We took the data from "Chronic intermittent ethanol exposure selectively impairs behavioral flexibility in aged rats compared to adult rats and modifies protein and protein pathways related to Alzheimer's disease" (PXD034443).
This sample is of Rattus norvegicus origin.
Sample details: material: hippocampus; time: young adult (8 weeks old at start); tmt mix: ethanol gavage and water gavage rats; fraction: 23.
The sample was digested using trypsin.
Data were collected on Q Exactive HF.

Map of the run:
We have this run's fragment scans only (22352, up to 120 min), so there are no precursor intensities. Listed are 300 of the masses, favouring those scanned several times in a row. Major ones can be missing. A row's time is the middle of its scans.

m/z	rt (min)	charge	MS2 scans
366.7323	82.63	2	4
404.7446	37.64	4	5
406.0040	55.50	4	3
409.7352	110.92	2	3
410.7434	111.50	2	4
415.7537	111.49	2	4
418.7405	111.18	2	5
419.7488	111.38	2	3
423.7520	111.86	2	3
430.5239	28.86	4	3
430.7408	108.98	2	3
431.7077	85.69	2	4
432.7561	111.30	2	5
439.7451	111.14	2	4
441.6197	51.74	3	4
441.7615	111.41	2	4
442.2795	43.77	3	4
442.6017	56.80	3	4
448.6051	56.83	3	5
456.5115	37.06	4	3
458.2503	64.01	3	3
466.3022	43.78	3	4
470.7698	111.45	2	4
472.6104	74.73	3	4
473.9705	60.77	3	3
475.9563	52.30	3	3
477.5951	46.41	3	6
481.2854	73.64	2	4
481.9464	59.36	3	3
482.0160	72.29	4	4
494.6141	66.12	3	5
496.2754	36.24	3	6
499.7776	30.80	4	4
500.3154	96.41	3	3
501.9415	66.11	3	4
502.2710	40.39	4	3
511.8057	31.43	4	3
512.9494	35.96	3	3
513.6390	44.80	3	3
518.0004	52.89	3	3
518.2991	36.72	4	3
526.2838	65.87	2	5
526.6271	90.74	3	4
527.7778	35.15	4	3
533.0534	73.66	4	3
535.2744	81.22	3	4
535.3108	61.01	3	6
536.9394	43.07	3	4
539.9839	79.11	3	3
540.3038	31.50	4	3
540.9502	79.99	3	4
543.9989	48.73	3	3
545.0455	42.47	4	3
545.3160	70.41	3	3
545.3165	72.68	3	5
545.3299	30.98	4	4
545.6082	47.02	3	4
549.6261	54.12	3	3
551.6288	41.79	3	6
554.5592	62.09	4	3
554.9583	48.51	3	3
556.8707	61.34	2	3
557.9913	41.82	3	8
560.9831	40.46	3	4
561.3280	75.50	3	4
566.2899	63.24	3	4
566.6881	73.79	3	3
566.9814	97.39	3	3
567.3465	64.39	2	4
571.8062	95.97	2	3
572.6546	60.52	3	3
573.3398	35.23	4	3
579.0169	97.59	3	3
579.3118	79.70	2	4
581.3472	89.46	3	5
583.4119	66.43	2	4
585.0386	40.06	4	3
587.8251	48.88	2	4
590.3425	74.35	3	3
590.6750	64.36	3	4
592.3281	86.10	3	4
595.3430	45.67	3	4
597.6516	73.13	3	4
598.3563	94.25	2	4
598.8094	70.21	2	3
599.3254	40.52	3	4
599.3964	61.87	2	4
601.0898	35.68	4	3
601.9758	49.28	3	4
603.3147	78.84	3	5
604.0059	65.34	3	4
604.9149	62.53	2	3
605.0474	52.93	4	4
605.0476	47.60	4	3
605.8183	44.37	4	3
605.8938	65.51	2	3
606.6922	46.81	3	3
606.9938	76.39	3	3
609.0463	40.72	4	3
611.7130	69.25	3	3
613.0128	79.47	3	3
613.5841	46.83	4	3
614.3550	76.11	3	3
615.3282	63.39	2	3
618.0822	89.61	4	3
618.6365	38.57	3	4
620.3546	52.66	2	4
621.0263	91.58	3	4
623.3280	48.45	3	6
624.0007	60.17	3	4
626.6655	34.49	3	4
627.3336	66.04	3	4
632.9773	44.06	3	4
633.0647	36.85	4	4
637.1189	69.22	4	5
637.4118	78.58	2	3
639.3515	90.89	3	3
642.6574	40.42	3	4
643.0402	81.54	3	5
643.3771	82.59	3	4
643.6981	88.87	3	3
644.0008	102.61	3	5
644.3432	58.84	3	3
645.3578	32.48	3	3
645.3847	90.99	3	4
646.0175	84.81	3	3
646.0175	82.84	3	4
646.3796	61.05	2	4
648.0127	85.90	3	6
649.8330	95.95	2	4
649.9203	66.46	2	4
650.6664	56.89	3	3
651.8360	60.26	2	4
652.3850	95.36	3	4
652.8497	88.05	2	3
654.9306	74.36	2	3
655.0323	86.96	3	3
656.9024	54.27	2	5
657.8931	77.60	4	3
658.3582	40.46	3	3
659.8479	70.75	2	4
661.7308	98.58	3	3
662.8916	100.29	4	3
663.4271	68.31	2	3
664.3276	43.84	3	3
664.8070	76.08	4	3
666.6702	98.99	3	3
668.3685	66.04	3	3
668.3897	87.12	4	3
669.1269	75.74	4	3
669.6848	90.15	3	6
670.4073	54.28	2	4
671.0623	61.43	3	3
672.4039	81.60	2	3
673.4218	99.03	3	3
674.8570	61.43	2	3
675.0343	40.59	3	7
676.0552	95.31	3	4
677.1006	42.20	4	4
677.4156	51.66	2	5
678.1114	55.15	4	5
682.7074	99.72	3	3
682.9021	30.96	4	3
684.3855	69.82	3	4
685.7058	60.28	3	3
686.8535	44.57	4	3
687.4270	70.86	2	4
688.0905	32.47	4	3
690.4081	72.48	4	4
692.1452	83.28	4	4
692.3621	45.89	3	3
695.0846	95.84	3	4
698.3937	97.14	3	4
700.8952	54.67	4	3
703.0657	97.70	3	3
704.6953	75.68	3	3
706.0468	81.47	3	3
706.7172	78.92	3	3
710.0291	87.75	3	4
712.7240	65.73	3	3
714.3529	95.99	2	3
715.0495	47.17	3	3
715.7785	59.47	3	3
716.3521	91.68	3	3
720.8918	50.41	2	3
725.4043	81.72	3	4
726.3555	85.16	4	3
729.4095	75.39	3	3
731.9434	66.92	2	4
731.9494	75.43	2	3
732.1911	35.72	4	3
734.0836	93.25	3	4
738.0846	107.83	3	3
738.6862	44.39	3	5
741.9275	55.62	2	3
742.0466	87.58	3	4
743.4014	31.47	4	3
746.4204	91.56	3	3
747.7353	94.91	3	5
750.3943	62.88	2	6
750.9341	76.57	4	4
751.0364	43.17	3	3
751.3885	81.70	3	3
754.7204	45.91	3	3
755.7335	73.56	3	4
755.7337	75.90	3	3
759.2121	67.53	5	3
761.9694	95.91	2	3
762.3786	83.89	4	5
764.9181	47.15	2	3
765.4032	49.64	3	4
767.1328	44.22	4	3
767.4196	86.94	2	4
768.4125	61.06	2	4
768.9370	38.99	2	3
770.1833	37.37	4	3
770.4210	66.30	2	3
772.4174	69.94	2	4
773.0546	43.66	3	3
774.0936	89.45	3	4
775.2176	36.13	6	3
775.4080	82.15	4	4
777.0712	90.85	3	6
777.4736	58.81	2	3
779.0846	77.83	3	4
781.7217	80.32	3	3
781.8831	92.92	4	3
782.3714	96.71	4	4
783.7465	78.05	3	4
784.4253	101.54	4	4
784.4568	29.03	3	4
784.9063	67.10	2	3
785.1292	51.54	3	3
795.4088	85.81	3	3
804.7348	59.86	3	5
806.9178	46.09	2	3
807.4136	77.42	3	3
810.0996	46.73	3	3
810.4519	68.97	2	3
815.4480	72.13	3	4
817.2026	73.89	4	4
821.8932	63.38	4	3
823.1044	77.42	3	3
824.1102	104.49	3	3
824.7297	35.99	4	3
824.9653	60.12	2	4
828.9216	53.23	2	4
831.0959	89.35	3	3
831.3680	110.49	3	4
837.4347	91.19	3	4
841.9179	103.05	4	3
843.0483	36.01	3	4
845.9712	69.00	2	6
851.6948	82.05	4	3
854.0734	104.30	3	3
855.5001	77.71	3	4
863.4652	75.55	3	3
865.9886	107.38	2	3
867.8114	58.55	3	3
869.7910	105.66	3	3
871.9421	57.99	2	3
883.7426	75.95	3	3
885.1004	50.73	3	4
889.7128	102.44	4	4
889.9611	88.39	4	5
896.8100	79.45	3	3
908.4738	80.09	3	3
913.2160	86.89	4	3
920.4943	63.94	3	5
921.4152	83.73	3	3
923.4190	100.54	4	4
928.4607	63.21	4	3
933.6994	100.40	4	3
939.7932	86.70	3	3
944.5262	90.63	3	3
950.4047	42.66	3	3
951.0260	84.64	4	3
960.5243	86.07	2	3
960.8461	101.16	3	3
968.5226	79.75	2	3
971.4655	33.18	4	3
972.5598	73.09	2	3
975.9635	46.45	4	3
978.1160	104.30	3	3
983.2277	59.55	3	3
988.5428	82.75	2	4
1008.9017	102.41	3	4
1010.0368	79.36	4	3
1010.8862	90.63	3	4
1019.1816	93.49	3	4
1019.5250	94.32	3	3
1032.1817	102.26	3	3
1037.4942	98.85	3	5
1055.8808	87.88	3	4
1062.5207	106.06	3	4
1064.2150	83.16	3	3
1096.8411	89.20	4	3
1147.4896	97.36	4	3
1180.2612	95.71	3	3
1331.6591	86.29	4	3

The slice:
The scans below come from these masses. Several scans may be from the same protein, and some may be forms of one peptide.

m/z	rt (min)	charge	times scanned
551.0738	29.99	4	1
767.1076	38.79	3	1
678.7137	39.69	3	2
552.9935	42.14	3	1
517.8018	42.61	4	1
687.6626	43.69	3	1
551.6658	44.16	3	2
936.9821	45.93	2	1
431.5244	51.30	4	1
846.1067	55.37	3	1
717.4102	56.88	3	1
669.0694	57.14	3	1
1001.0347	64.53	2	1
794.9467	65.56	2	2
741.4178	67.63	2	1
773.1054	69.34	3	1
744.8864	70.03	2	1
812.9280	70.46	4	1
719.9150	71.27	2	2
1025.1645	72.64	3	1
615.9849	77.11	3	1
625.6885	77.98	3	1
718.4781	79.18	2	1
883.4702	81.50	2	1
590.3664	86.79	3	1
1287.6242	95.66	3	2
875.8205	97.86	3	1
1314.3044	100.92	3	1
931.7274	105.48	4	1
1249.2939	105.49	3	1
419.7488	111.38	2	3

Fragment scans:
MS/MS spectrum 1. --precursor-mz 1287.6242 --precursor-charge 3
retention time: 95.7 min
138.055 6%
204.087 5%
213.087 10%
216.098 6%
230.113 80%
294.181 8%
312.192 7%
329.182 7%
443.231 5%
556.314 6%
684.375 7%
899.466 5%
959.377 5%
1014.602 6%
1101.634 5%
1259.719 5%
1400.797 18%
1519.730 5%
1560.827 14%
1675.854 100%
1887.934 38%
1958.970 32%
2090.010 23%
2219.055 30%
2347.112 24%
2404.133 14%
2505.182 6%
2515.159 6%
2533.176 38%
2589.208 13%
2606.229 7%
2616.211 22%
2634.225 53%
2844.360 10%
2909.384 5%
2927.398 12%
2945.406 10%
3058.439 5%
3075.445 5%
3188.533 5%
Best match: (+304.21)-QTRPVQSWLC(+57.02)DPDAMEQGETPLTMLQSQVPN 0.99
Peak labels:
230.113,y2 +PN
329.182,y3 +V
1014.602,b6
1101.634,b7 +S
1400.797,b9 +WL
1560.827,b10 +C(+57.02)
1675.854,b11 +D
1887.934,b13 +PD
1958.970,b14 +A
2090.010,b15 +M
2219.055,b16 +E
2347.112,b17 +Q
2404.133,b18 +G
2533.176,b19 +E
2634.225,b20 +T
2844.360,b22 +PL
2945.406,b23 +T
213.087,y2-17
2515.159,b19-18
2616.211,b20-18
2927.398,b23-18
3058.439,b24-18
2505.182,a19
2606.229,a20
216.098,int(QS)
294.181,int(TPL-18)
312.192,int(TPL)
443.231,int(PLTM)
556.314,int(PLTML)
684.375,int(PLTMLQ)

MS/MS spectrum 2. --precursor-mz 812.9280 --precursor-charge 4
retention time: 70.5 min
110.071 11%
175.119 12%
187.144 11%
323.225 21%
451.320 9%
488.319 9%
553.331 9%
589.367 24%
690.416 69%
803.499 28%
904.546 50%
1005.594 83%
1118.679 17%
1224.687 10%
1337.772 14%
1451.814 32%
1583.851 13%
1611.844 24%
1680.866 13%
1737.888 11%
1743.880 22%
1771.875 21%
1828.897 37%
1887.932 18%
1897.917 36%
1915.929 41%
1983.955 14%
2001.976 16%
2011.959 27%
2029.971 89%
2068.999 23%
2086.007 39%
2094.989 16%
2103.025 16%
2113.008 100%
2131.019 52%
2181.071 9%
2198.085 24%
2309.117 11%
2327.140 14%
Best match: unidentified

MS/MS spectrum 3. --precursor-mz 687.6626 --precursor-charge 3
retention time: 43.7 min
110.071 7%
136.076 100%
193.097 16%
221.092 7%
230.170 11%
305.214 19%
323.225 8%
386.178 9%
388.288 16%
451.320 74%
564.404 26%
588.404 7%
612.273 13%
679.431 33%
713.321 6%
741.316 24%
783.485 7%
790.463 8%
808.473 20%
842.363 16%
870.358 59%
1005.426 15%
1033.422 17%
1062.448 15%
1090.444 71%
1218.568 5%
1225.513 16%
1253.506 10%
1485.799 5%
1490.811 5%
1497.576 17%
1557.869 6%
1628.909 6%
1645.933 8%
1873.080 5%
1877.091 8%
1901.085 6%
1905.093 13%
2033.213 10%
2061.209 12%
Best match: RDNPEEEYGYEDLK(+304.21) 0.99
Peak labels:
451.320,y1 +K(+304.21)
564.404,y2 +L
679.431,y3 +D
808.473,y4 +E
386.178,b3 +RDN
612.273,b5 +PE
741.316,b6 +E
870.358,b7 +E
1033.422,b8 +Y
1090.444,b9 +G
1253.506,b10 +Y
1497.576,b12 +ED
790.463,y4-18
713.321,a6
842.363,a7
1005.426,a8
1062.448,a9
1225.513,a10
193.097,int(YG-28)
221.092,int(YG)
136.076,imm Y
305.214,tag ion

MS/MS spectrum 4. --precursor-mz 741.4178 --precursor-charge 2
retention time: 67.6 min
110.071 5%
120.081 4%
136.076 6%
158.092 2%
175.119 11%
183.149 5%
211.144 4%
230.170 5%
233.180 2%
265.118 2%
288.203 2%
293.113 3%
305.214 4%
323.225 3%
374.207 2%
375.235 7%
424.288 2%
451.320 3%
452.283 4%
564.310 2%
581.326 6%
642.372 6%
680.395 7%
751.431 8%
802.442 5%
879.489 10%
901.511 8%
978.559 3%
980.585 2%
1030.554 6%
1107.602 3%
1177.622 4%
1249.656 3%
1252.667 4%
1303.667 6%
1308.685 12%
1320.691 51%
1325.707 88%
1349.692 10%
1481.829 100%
Best match: (+304.21)-FEVAQVESLR 0.99
Peak labels:
175.119,y1 +R
288.203,y2 +L
375.235,y3 +S
802.442,y7
901.511,y8 +V
1030.554,y9 +E
452.283,b1 +(+304.21)-F
581.326,b2 +E
680.395,b3 +V
751.431,b4 +A
879.489,b5 +Q
978.559,b6 +V
1107.602,b7 +E
158.092,y1-17
424.288,a1
1481.829,precursor
120.081,imm F
305.214,tag ion

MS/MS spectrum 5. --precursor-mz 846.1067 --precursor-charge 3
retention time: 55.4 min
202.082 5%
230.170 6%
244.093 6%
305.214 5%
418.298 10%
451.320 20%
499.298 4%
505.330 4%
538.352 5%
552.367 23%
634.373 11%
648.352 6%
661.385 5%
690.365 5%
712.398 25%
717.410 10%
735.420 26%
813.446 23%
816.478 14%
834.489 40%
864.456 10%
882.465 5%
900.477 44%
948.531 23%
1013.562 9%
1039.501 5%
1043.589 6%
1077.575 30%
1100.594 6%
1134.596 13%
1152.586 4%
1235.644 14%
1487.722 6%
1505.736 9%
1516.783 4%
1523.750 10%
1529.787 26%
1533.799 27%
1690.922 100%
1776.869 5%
Best match: (+304.21)-LSETVNEGTSNSLSTC(+57.02)TK(+304.21) 0.99
Peak labels:
451.320,y1 +K(+304.21)
552.367,y2 +T
712.398,y3 +C(+57.02)
813.446,y4 +T
900.477,y5 +S
1013.562,y6 +L
1100.594,y7 +S
418.298,b1 +(+304.21)-L
505.330,b2 +S
634.373,b3 +E
735.420,b4 +T
834.489,b5 +V
948.531,b6 +N
1077.575,b7 +E
1134.596,b8 +G
1235.644,b9 +T
1523.750,b12 +SNS
882.465,y5-18
717.410,b4-18
816.478,b5-18
1505.736,b12-18
202.082,int(SN)
244.093,int(NE)
305.214,tag ion

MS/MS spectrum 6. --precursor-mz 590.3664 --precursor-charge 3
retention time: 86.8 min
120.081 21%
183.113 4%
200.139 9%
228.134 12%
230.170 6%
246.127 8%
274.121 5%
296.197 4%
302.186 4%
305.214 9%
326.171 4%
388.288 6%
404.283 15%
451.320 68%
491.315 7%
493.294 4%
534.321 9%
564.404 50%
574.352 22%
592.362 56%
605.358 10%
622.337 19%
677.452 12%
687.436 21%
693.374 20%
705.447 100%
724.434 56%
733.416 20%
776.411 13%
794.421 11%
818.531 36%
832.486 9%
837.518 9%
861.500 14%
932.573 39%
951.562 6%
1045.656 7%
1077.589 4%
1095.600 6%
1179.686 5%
Best match: (+304.21)-VSTIINIC(+57.02)LK(+304.21) 0.99
Peak labels:
451.320,y1 +K(+304.21)
564.404,y2 +L
724.434,y3 +C(+57.02)
837.518,y4 +I
951.562,y5 +N
404.283,b1 +(+304.21)-V
491.315,b2 +S
592.362,b3 +T
705.447,b4 +I
818.531,b5 +I
932.573,b6 +N
1045.656,b7 +I
574.352,b3-18
687.436,b4-18
677.452,a4
200.139,int(IN-28)
228.134,int(IN)
246.127,int(IC(+57.02)-28)
274.121,int(IC(+57.02))
305.214,tag ion

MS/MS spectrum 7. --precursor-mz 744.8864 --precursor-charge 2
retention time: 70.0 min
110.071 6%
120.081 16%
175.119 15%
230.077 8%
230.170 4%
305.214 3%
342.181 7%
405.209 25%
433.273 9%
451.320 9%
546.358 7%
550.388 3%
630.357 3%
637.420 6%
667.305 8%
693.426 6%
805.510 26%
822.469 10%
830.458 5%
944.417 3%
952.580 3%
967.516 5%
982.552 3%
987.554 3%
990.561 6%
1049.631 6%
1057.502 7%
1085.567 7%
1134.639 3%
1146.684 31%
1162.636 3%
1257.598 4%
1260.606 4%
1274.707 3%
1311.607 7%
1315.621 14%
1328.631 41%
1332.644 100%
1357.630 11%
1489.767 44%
Best match: (+304.21)-QLFEFDTER 0.99
Peak labels:
175.119,y1 +R
405.209,y3 +TE
667.305,y5 +FD
433.273,b1 +(+304.21)-Q
546.358,b2 +L
693.426,b3 +F
822.469,b4 +E
120.081,imm F
305.214,tag ion

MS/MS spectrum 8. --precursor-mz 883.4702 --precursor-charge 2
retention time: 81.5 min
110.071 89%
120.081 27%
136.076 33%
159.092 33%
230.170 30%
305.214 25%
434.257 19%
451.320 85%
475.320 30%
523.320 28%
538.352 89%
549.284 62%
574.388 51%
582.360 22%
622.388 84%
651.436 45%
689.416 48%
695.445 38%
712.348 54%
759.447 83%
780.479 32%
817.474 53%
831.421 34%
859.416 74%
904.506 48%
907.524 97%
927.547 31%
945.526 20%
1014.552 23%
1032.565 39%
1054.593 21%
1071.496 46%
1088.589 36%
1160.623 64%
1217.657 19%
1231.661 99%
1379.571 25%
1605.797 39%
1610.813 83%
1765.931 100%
Best match: (+304.21)-EDYFPDLMK(+304.21) 0.99
Peak labels:
451.320,y1 +K(+304.21)
582.360,y2 +M
695.445,y3 +L
907.524,y5 +PD
1054.593,y6 +F
1217.657,y7 +Y
434.257,b1 +(+304.21)-E
549.284,b2 +D
712.348,b3 +Y
859.416,b4 +F
1071.496,b6 +PD
831.421,a4
1765.931,precursor
120.081,imm F
136.076,imm Y
305.214,tag ion
Further peaks fit a co-eluting peptide: (+304.21)-GIVDQSQQAYQEAFEISK(+304.21), charge 3, m/z 883.81; its peaks: b2 475.320, y2 538.352, b3 574.388, y3 651.436, b4 689.416, y4 780.479, b5 817.474, b6 904.506, y5 927.547, b7 1032.565, b8 1160.623, b9 1231.661

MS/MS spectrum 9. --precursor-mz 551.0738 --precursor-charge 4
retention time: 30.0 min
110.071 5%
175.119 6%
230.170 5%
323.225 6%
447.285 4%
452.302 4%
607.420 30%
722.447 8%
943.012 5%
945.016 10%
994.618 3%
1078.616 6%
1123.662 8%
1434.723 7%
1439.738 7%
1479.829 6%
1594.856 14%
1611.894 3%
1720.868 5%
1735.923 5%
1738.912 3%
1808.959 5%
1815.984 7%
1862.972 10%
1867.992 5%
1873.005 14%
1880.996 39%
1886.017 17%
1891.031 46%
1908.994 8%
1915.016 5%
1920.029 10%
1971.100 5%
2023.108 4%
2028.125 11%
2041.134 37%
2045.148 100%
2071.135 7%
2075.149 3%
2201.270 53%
Best match: (+304.21)-EK(+304.21)QELQDDK(+304.21)R 0.99
Peak labels:
175.119,y1 +R
607.420,y2 +K(+304.21)
722.447,y3 +D
1078.616,y6 +LQD
994.618,b3 +(+304.21)-EK(+304.21)Q
1123.662,b4 +E
1479.829,b7 +LQD
1594.856,b8 +D
2201.270,precursor

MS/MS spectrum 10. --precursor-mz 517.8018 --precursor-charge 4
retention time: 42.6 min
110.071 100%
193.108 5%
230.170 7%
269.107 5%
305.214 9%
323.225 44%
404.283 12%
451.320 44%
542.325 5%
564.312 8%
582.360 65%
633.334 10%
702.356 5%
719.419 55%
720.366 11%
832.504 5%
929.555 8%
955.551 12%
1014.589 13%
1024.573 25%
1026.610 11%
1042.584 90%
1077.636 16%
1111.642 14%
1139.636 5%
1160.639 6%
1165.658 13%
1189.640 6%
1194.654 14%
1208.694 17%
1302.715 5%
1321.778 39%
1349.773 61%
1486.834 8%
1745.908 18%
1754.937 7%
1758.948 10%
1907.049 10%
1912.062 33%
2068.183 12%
Best match: unidentified

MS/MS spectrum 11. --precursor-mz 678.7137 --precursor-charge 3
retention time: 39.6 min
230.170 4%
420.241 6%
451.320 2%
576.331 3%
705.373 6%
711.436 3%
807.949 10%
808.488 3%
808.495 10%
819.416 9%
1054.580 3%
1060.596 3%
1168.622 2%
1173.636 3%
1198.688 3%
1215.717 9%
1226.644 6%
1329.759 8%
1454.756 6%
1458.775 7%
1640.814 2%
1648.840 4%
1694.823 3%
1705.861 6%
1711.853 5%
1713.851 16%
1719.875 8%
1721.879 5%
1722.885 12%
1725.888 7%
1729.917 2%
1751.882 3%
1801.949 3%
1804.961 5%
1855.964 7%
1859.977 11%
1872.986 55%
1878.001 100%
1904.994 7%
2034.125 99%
Best match: (+304.21)-DGVENPGPRPPYK(+304.21) 0.99
Peak labels:
451.320,y1 +K(+304.21)
711.436,y3 +PY
808.488,y4 +P
1215.717,y8
1329.759,y9 +N
807.949,y12^2+ +GVE
420.241,b1 +(+304.21)-D
576.331,b3 +GV
705.373,b4 +E
819.416,b5 +N
1226.644,b9
1198.688,y8-17
2034.125,precursor

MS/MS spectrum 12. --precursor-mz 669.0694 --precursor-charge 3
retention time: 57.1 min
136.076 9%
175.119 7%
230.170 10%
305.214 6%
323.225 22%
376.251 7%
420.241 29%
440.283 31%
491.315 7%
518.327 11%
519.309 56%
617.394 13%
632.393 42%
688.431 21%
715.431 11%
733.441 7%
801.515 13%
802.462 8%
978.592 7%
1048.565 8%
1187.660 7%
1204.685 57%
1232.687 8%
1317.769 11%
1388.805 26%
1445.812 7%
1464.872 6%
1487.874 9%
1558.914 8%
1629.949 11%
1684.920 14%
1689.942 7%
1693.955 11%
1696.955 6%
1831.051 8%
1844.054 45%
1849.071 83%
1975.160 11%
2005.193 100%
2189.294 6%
Best match: (+304.21)-AAAVALPEEELK(+304.21)R 0.99
Peak labels:
175.119,y1 +R
978.592,y5
1204.685,y7 +PE
1317.769,y8 +L
1388.805,y9 +A
1487.874,y10 +V
1558.914,y11 +A
1629.949,y12 +A
376.251,b1 +(+304.21)-A
518.327,b3 +AA
617.394,b4 +V
688.431,b5 +A
801.515,b6 +L
1187.660,y7-17
2005.193,precursor
305.214,tag ion

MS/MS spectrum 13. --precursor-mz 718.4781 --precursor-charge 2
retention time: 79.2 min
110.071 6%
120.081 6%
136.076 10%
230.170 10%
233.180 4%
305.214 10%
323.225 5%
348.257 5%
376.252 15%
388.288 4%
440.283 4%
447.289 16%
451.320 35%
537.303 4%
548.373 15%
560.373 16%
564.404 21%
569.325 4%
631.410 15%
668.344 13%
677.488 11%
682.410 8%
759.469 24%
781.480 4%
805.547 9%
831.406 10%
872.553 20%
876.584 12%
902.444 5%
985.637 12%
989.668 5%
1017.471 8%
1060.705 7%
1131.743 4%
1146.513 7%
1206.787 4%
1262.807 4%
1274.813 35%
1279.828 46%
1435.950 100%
Best match: (+304.21)-AALAQLLK(+304.21) 0.99
Peak labels:
451.320,y1 +K(+304.21)
564.404,y2 +L
677.488,y3 +L
805.547,y4 +Q
876.584,y5 +A
989.668,y6 +L
1060.705,y7 +A
376.252,b1 +(+304.21)-A
447.289,b2 +A
560.373,b3 +L
631.410,b4 +A
759.469,b5 +Q
872.553,b6 +L
985.637,b7 +L
348.257,a1
1435.950,precursor
305.214,tag ion

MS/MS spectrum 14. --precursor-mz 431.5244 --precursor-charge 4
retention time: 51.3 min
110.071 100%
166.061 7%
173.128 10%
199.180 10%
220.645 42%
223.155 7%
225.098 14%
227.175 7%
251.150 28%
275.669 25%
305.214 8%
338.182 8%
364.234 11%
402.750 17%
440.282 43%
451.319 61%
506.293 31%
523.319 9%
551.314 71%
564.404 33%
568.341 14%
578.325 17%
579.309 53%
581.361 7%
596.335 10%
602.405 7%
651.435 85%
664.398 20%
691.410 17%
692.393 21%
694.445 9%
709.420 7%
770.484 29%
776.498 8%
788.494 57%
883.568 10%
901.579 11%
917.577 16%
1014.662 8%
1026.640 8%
Best match: (+304.21)-QYLLLHSLK(+304.21) 0.99
Peak labels:
451.319,y1 +K(+304.21)
564.404,y2 +L
651.435,y3 +S
788.494,y4 +H
901.579,y5 +L
1014.662,y6 +L
596.335,b2 +(+304.21)-QY
709.420,b3 +L
770.484,y4-18
883.568,y5-18
578.325,b2-18
579.309,b2-17
691.410,b3-18
692.393,b3-17
917.577,b5-18
568.341,a2
199.180,int(LL-28)
223.155,int(LH-28)
225.098,int(HS)
227.175,int(LL)
251.150,int(LH)
338.182,int(LHS)
364.234,int(LLH)
110.071,imm H
305.214,tag ion

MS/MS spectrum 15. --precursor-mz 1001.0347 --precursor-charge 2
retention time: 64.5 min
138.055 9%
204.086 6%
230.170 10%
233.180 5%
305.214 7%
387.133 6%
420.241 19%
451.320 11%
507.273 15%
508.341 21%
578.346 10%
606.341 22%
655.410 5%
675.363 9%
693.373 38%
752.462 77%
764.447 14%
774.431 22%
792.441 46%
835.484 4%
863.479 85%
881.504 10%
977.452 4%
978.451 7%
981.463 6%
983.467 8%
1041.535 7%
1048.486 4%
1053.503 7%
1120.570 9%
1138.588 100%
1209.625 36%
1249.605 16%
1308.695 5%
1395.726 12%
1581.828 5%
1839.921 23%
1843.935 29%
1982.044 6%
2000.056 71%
Best match: (+304.21)-DSVSVAPC(+57.02)EPFGK(+304.21) 0.99
Peak labels:
451.320,y1 +K(+304.21)
508.341,y2 +G
655.410,y3 +F
752.462,y4 +P
881.504,y5 +E
1041.535,y6 +C(+57.02)
1138.588,y7 +P
1209.625,y8 +A
1308.695,y9 +V
1395.726,y10 +S
1581.828,y12 +SV
420.241,b1 +(+304.21)-D
507.273,b2 +S
606.341,b3 +V
693.373,b4 +S
792.441,b5 +V
863.479,b6 +A
1120.570,b8 +PC(+57.02)
1249.605,b9 +E
675.363,b4-18
774.431,b5-18
578.346,a3
764.447,a5
835.484,a6
387.133,int(PC(+57.02)E)
305.214,tag ion

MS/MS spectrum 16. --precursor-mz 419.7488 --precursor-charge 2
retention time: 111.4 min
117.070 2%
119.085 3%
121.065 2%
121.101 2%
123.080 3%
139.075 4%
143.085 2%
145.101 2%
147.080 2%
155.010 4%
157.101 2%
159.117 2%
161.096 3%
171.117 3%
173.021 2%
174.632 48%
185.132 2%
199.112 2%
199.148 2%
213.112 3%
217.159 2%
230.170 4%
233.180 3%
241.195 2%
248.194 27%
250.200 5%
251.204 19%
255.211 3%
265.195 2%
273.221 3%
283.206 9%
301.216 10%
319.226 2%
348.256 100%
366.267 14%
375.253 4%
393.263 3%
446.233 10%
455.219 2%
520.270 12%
Best match: not identified

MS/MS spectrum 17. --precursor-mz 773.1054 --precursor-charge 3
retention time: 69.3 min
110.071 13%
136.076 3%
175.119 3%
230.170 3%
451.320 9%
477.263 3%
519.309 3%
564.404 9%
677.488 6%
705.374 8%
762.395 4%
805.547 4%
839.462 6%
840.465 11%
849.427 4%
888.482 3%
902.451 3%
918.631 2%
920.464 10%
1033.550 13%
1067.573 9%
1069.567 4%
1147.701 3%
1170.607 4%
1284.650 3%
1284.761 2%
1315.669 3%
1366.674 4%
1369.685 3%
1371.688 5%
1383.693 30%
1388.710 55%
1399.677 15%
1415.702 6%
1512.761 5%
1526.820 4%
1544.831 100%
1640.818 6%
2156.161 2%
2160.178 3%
Best match: (+304.21)-VDQDSALHNDLQILK(+304.21) 0.99
Peak labels:
451.320,y1 +K(+304.21)
564.404,y2 +L
677.488,y3 +I
805.547,y4 +Q
918.631,y5 +L
1147.701,y7 +ND
1284.761,y8 +H
519.309,b2 +(+304.21)-VD
762.395,b4 +QD
849.427,b5 +S
920.464,b6 +A
1033.550,b7 +L
1170.607,b8 +H
1284.650,b9 +N
1399.677,b10 +D
1512.761,b11 +L
1640.818,b12 +Q
902.451,b6-18
1371.688,a10
110.071,imm H

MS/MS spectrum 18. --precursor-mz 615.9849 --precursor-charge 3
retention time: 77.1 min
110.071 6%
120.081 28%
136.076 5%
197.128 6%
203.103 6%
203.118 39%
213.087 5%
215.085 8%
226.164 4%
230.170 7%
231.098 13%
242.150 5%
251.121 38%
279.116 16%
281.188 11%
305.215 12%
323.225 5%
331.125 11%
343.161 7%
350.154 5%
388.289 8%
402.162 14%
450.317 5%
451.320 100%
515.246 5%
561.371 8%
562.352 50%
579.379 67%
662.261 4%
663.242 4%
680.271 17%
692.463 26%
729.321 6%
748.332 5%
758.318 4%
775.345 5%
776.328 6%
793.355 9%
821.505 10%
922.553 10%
Best match: FMATNDLMTELQK(+304.21) 0.99
Peak labels:
451.320,y1 +K(+304.21)
226.164,y1^2+
579.379,y2 +Q
692.463,y3 +L
821.505,y4 +E
922.553,y5 +T
279.116,b2 +FM
350.154,b3 +A
680.271,b6 +TND
793.355,b7 +L
561.371,y2-18
562.352,y2-17
662.261,b6-18
663.242,b6-17
775.345,b7-18
776.328,b7-17
251.121,a2
203.103,int(TE-28)
213.087,int(TE-18)
231.098,int(TE)
242.150,int(LQ)
331.125,int(TND)
343.161,int(NDL)
402.162,int(ATND)
120.081,imm F
305.215,tag ion

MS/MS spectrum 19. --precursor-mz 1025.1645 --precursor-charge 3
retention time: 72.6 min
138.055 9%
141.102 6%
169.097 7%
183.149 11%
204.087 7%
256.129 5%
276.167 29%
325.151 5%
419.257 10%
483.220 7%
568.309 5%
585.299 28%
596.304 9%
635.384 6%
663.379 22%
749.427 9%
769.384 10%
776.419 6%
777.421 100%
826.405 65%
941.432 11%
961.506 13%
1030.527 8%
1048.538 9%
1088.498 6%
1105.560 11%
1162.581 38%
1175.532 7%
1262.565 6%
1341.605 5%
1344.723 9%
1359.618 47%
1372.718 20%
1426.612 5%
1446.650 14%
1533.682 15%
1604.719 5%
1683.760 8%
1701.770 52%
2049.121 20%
Best match: (+304.21)-GGPFNPSSGGPLPASSPSSFDGPSPPDTR 0.99
Peak labels:
276.167,y2 +TR
585.299,y5 +PPD
769.384,y7 +PS
826.405,y8 +G
941.432,y9 +D
1088.498,y10 +F
1175.532,y11 +S
1262.565,y12 +S
1359.618,y13 +P
1446.650,y14 +S
1533.682,y15 +S
1604.719,y16 +A
1701.770,y17 +P
419.257,b2 +(+304.21)-GG
663.379,b4 +PF
777.421,b5 +N
961.506,b7 +PS
1048.538,b8 +S
1105.560,b9 +G
1162.581,b10 +G
1372.718,b12 +PL
1341.605,y13-18
1683.760,y17-18
1030.527,b8-18
635.384,a4
749.427,a5
1344.723,a12
141.102,int(PA-28)
169.097,int(PA)
256.129,int(PAS)
483.220,int(PSSGGP)

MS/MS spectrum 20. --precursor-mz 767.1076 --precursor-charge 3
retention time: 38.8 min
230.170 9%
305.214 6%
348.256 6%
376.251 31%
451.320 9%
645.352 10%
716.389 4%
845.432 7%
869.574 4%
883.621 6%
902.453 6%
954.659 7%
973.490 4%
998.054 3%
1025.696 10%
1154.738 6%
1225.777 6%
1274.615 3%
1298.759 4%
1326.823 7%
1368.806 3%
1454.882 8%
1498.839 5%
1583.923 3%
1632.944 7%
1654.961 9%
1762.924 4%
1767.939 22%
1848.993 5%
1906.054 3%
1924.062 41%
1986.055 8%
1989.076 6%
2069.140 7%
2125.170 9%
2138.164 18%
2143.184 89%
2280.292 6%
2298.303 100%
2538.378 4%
Best match: (+304.21)-APGDAEGATAEAAK(+304.21)K(+304.21) 0.99
Peak labels:
451.320,y1 +K(+304.21)
883.621,y2 +K(+304.21)
954.659,y3 +A
1025.696,y4 +A
1154.738,y5 +E
1225.777,y6 +A
1326.823,y7 +T
1454.882,y9 +GA
1583.923,y10 +E
1654.961,y11 +A
1924.062,y14 +PGD
376.251,b1 +(+304.21)-A
645.352,b4 +PGD
716.389,b5 +A
845.432,b6 +E
902.453,b7 +G
973.490,b8 +A
1274.615,b11 +TAE
1848.993,b14 +AAK(+304.21)
1906.054,y14-18
348.256,a1
305.214,tag ion

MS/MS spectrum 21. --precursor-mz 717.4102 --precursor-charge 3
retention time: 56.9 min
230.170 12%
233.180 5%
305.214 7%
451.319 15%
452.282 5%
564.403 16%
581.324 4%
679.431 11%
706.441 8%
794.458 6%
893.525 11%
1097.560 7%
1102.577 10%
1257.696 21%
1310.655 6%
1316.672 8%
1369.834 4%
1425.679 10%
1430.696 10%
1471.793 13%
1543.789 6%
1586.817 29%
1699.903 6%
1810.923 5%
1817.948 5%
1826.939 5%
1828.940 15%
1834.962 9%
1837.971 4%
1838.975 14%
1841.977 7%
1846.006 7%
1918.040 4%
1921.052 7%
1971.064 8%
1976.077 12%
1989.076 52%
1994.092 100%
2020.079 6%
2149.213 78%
Best match: (+304.21)-FEK(+304.21)EDVDDIK(+304.21) 0.99
Peak labels:
451.319,y1 +K(+304.21)
564.403,y2 +I
679.431,y3 +D
794.458,y4 +D
893.525,y5 +V
452.282,b1 +(+304.21)-F
581.324,b2 +E
1257.696,b5 +K(+304.21)ED
1471.793,b7 +VD
1586.817,b8 +D
1699.903,b9 +I
305.214,tag ion

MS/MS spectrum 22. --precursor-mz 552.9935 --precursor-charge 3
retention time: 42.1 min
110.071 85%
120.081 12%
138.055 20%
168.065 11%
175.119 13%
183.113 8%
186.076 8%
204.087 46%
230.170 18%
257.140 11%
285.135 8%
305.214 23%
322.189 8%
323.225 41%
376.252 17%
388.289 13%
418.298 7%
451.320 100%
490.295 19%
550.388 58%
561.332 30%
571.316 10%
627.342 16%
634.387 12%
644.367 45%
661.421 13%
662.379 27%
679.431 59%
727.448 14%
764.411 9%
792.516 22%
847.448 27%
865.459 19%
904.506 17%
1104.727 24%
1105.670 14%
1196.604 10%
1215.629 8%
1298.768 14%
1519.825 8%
Best match: unidentified

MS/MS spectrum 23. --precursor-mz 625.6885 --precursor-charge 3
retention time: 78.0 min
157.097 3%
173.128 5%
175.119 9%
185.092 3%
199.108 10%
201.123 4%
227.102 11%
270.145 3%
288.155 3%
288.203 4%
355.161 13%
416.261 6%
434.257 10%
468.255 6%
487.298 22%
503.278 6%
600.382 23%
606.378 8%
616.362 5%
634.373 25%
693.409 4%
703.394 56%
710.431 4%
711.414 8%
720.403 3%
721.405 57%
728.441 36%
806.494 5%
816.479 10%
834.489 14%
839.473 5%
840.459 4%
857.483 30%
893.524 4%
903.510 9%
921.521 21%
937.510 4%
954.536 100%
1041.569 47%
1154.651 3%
Best match: (+304.21)-ESISLSPEQLAQLR 0.99
Peak labels:
175.119,y1 +R
288.203,y2 +L
416.261,y3 +Q
487.298,y4 +A
600.382,y5 +L
728.441,y6 +Q
857.483,y7 +E
954.536,y8 +P
1041.569,y9 +S
1154.651,y10 +L
434.257,b1 +(+304.21)-E
634.373,b3 +SI
721.405,b4 +S
834.489,b5 +L
921.521,b6 +S
711.414,y6-17
839.473,y7-18
840.459,y7-17
937.510,y8-17
503.278,b2-18
616.362,b3-18
703.394,b4-18
816.479,b5-18
903.510,b6-18
606.378,a3
693.409,a4
806.494,a5
893.524,a6
157.097,int(SP-28)
173.128,int(SI-28)
185.092,int(SP)
199.108,int(PE-28)
201.123,int(SI)
227.102,int(PE)
270.145,int(SIS-18)
288.155,int(SIS)
355.161,int(PEQ)

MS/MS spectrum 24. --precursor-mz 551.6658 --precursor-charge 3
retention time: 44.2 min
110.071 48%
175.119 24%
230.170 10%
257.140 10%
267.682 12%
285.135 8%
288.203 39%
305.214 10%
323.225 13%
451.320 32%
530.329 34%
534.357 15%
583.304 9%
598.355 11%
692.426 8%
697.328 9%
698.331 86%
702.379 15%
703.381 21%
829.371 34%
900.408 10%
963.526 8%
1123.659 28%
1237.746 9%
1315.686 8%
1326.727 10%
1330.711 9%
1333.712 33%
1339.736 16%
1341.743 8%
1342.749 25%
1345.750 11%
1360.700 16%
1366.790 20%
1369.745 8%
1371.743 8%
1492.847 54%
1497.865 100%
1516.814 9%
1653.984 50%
Best match: (+304.21)-K(+304.21)VN(+0.98)GDIEIR 0.98
Peak labels:
175.119,y1 +R
288.203,y2 +I
530.329,y4 +IE
702.379,y6 +GD
1123.659,b5
305.214,tag ion

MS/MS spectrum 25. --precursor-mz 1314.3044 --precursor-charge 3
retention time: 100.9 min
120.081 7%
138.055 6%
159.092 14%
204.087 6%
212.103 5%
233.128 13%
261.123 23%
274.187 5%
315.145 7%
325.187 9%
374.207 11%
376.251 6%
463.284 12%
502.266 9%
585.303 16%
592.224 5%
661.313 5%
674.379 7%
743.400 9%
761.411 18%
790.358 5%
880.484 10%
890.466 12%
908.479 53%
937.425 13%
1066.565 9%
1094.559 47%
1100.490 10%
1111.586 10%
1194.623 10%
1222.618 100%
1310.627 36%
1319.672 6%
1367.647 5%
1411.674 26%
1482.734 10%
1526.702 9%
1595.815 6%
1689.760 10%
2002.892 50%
Best match: (+304.21)-ASPNSFWQPYIQTLPSEYDTPLYFEEEEVR with an M+1 precursor 0.99
Peak labels:
274.187,y2 +VR
661.313,y5 +EEE
790.358,y6 +E
937.425,y7 +F
1100.490,y8 +Y
1310.627,y10 +PL
1411.674,y11 +T
1526.702,y12 +D
1689.760,y13 +Y
2002.892,y16 +PSE
376.251,b1 +(+304.21)-A
463.284,b2 +S
674.379,b4 +PN
761.411,b5 +S
908.479,b6 +F
1094.559,b7 +W
1222.618,b8 +Q
1319.672,b9 +P
1482.734,b10 +Y
1595.815,b11 +I
743.400,b5-18
890.466,b6-18
880.484,a6
1066.565,a7
1194.623,a8
212.103,int(PN)
233.128,int(PY-28)
261.123,int(PY)
315.145,int(WQ)
374.207,int(PYI)
502.266,int(QPYI)
592.224,int(PSEYD)
120.081,imm F
159.092,imm W

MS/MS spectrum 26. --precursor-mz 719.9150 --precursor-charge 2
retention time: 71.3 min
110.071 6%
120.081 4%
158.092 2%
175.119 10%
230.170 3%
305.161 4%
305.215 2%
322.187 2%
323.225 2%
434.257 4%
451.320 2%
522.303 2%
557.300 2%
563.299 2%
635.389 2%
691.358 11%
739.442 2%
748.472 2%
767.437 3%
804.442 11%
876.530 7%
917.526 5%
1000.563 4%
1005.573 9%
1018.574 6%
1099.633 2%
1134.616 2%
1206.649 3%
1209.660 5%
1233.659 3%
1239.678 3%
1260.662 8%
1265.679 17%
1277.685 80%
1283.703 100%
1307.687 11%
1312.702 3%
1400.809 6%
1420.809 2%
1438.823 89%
Best match: (+304.21)-EEQIITVFR 0.99
Peak labels:
175.119,y1 +R
322.187,y2 +F
522.303,y4 +TV
635.389,y5 +I
748.472,y6 +I
876.530,y7 +Q
1005.573,y8 +E
434.257,b1 +(+304.21)-E
563.299,b2 +E
691.358,b3 +Q
804.442,b4 +I
917.526,b5 +I
1018.574,b6 +T
158.092,y1-17
305.161,y2-17
1000.563,b6-18
1099.633,b7-18
1438.823,precursor
120.081,imm F
305.215,tag ion

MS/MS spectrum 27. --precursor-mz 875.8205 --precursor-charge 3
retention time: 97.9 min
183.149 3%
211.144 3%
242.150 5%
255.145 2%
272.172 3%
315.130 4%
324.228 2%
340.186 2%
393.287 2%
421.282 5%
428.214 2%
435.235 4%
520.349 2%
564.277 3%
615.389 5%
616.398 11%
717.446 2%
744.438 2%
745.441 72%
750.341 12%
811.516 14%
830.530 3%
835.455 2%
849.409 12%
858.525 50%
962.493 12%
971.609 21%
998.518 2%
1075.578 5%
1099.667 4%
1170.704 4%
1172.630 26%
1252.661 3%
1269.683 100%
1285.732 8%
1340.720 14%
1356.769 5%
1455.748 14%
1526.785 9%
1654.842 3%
Best match: (+304.21)-TPIEILQADAPPIIVGEEYPR 0.99
Peak labels:
272.172,y2 +PR
435.235,y3 +Y
564.277,y4 +E
750.341,y6 +GE
849.409,y7 +V
962.493,y8 +I
1075.578,y9 +I
1172.630,y10 +P
1269.683,y11 +P
1340.720,y12 +A
1455.748,y13 +D
1526.785,y14 +A
1654.842,y15 +Q
616.398,b3 +(+304.21)-TPI
745.441,b4 +E
858.525,b5 +I
971.609,b6 +L
1099.667,b7 +Q
1170.704,b8 +A
1285.732,b9 +D
1356.769,b10 +A
255.145,y2-17
1252.661,y11-17
717.446,a4
830.530,a5
183.149,int(PI-28)
211.144,int(PI)
242.150,int(LQ)
315.130,int(QAD)
324.228,int(PII)
340.186,int(PIE)
421.282,int(PPII)
428.214,int(LQAD)
520.349,int(PPIIV)

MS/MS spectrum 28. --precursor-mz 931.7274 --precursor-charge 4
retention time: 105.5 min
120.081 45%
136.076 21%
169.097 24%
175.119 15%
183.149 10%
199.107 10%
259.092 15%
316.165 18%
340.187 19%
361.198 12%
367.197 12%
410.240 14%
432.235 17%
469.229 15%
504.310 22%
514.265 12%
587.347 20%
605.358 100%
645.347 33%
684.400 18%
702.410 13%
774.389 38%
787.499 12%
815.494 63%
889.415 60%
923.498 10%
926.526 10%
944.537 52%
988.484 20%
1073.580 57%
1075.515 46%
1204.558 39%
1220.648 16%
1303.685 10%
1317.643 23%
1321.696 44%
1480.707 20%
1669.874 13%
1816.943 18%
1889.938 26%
Best match: (+304.21)-AQTPIEEFTPTPAFPALQYLESVDEGGVAWR 0.99
Peak labels:
175.119,y1 +R
361.198,y2 +W
432.235,y3 +A
645.347,y6 +GGV
774.389,y7 +E
889.415,y8 +D
988.484,y9 +V
1075.515,y10 +S
1204.558,y11 +E
1317.643,y12 +L
1480.707,y13 +Y
1889.938,y17
504.310,b2 +(+304.21)-AQ
605.358,b3 +T
702.410,b4 +P
815.494,b5 +I
944.537,b6 +E
1073.580,b7 +E
1220.648,b8 +F
1321.696,b9 +T
587.347,b3-18
684.400,b4-18
926.526,b6-18
1303.685,b9-18
1669.874,b13-18
1816.943,b14-18
787.499,a5
169.097,int(PA)
199.107,int(TP)
259.092,int(EE)
316.165,int(PAF)
340.187,int(PIE)
367.197,int(PTPA)
410.240,int(PALQ)
469.229,int(PIEE)
514.265,int(PTPAF)
120.081,imm F
136.076,imm Y

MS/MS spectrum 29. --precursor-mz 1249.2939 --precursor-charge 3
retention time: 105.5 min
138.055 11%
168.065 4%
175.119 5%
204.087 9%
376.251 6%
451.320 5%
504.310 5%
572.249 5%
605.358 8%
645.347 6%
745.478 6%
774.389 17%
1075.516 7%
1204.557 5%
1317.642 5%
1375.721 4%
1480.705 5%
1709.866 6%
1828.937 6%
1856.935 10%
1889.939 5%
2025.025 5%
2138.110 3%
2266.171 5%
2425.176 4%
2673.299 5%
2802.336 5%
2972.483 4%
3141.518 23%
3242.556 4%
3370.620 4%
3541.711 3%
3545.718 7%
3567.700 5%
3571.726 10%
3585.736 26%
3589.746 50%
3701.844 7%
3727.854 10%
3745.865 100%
Best match: unassigned

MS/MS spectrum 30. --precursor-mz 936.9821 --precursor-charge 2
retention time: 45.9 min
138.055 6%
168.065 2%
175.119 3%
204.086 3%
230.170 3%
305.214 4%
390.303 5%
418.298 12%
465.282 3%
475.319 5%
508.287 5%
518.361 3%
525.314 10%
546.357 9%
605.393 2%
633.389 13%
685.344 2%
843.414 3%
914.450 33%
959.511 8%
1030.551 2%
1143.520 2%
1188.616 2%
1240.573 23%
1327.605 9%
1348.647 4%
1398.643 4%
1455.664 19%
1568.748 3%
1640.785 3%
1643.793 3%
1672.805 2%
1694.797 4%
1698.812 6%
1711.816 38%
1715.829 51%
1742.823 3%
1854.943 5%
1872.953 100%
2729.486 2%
Best match: (+304.21)-LGASPGGDAGTC(+57.02)PPVGR 0.99
Peak labels:
175.119,y1 +R
525.314,y5
685.344,y6 +C(+57.02)
843.414,y8 +GT
914.450,y9 +A
1143.520,y12 +GGD
1240.573,y13 +P
1327.605,y14 +S
1398.643,y15 +A
1455.664,y16 +G
418.298,b1 +(+304.21)-L
475.319,b2 +G
546.357,b3 +A
633.389,b4 +S
959.511,b8
1030.551,b9 +A
1188.616,b11 +GT
1348.647,b12 +C(+57.02)
508.287,y5-17
390.303,a1
518.361,a3
605.393,a4
1872.953,precursor
305.214,tag ion

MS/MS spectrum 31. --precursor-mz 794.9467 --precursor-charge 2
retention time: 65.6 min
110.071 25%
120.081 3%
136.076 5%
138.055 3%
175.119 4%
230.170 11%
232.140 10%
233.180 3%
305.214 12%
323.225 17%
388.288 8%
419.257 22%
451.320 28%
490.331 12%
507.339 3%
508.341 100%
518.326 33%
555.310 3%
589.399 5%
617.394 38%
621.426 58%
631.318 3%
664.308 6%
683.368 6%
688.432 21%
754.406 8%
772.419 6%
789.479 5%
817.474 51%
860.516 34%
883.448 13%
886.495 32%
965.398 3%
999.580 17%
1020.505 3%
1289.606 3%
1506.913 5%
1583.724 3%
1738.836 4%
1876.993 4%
Best match: (+304.21)-NVVAEC(+47.98)LGK(+304.21) 0.90
Peak labels:
451.320,y1 +K(+304.21)
508.341,y2 +G
621.426,y3 +L
772.419,y4 +C(+47.98)
419.257,b1 +(+304.21)-N
518.326,b2 +V
617.394,b3 +V
688.432,b4 +A
817.474,b5 +E
754.406,y4-18
883.448,y5-18
490.331,a2
589.399,a3
789.479,a5
305.214,tag ion

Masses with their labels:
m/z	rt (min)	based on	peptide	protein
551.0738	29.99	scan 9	(+304.21)-EK(+304.21)QELQDDK(+304.21)R	Tpr
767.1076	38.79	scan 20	(+304.21)-APGDAEGATAEAAK(+304.21)K(+304.21)	Cttnbp2
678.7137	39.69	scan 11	(+304.21)-DGVENPGPRPPYK(+304.21)	Begain
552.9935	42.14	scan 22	unlabelled	-
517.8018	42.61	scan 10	unlabelled	-
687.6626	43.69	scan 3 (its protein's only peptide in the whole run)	RDNPEEEYGYEDLK(+304.21)	Hbs1l (rests on one peptide)
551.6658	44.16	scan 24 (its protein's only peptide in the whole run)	(+304.21)-K(+304.21)VN(+0.98)GDIEIR	Syn3 (rests on one peptide)
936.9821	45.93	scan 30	(+304.21)-LGASPGGDAGTC(+57.02)PPVGR	Cttnbp2
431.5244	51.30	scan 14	(+304.21)-QYLLLHSLK(+304.21)	Cand1
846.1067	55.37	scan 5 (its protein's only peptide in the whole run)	(+304.21)-LSETVNEGTSNSLSTC(+57.02)TK(+304.21)	Ankrd17 (rests on one peptide)
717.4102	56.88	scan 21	(+304.21)-FEK(+304.21)EDVDDIK(+304.21)	Snap47
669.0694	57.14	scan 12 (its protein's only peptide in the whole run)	(+304.21)-AAAVALPEEELK(+304.21)R	Rab3gap1 (rests on one peptide)
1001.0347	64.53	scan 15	(+304.21)-DSVSVAPC(+57.02)EPFGK(+304.21)	Snap47
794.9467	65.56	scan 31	(+304.21)-NVVAEC(+47.98)LGK(+304.21)	Cand1
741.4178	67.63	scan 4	(+304.21)-FEVAQVESLR	Tpr
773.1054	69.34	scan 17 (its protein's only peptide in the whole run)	(+304.21)-VDQDSALHNDLQILK(+304.21)	Ube2q1 (rests on one peptide)
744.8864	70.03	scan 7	(+304.21)-QLFEFDTER	Cttnbp2
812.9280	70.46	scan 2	unlabelled	-
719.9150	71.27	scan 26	(+304.21)-EEQIITVFR	Lactb2
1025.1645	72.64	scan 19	(+304.21)-GGPFNPSSGGPLPASSPSSFDGPSPPDTR	Shank1
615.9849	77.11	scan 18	FMATNDLMTELQK(+304.21)	Cand1
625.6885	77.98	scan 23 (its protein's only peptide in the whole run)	(+304.21)-ESISLSPEQLAQLR	Ca1 (rests on one peptide)
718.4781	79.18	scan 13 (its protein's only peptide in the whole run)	(+304.21)-AALAQLLK(+304.21)	Flrt2 (rests on one peptide)
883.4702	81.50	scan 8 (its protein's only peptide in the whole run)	(+304.21)-EDYFPDLMK(+304.21)	Setd3 (rests on one peptide)
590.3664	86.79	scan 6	(+304.21)-VSTIINIC(+57.02)LK(+304.21)	Cand1
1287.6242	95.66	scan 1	(+304.21)-QTRPVQSWLC(+57.02)DPDAMEQGETPLTMLQSQVPN	Cand1
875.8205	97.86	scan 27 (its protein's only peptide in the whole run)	(+304.21)-TPIEILQADAPPIIVGEEYPR	Otud6b (rests on one peptide)
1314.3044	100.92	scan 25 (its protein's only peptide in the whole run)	(+304.21)-ASPNSFWQPYIQTLPSEYDTPLYFEEEEVR with an M+1 precursor	Setd3 (rests on one peptide)
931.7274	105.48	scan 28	(+304.21)-AQTPIEEFTPTPAFPALQYLESVDEGGVAWR	Shank1
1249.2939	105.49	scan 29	unlabelled	-
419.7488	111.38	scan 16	unlabelled	-

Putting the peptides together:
- Scans 1, 6, 14, 18 and 31: 5 peptides of Cullin-associated NEDD8-dissociated protein 1 (Cand1, P97536). These scans cover residues 24-36, 294-303, 404-434, 906-914 and 949-957 of its 1230 residues.
- Scans 4 and 9: 2 peptides of Nucleoprotein TPR (Tpr, F1MA98). These scans cover residues 1014-1023 and 1214-1223 of its 2360 residues.
- Scans 7, 20 and 30: 3 peptides of Cortactin-binding protein 2 (Cttnbp2, Q2IBD4). These scans cover residues 15-29, 229-237 and 507-523 of its 1649 residues.
- Scans 8 and 25: 2 peptides of Actin-histidine N-methyltransferase (Setd3, G3V6U9). These scans cover residues 76-84 and 166-195 of its 596 residues.
- Scans 15 and 21: 2 peptides of Synaptosomal-associated protein 47 (Snap47, Q6P6S0). These scans cover residues 194-206 and 250-259 of its 419 residues.
- Scans 19 and 28: 2 peptides of SH3 and multiple ankyrin repeat domains protein 1 (Shank1, Q9WV48). These scans cover residues 683-713 and 959-987 of its 2167 residues.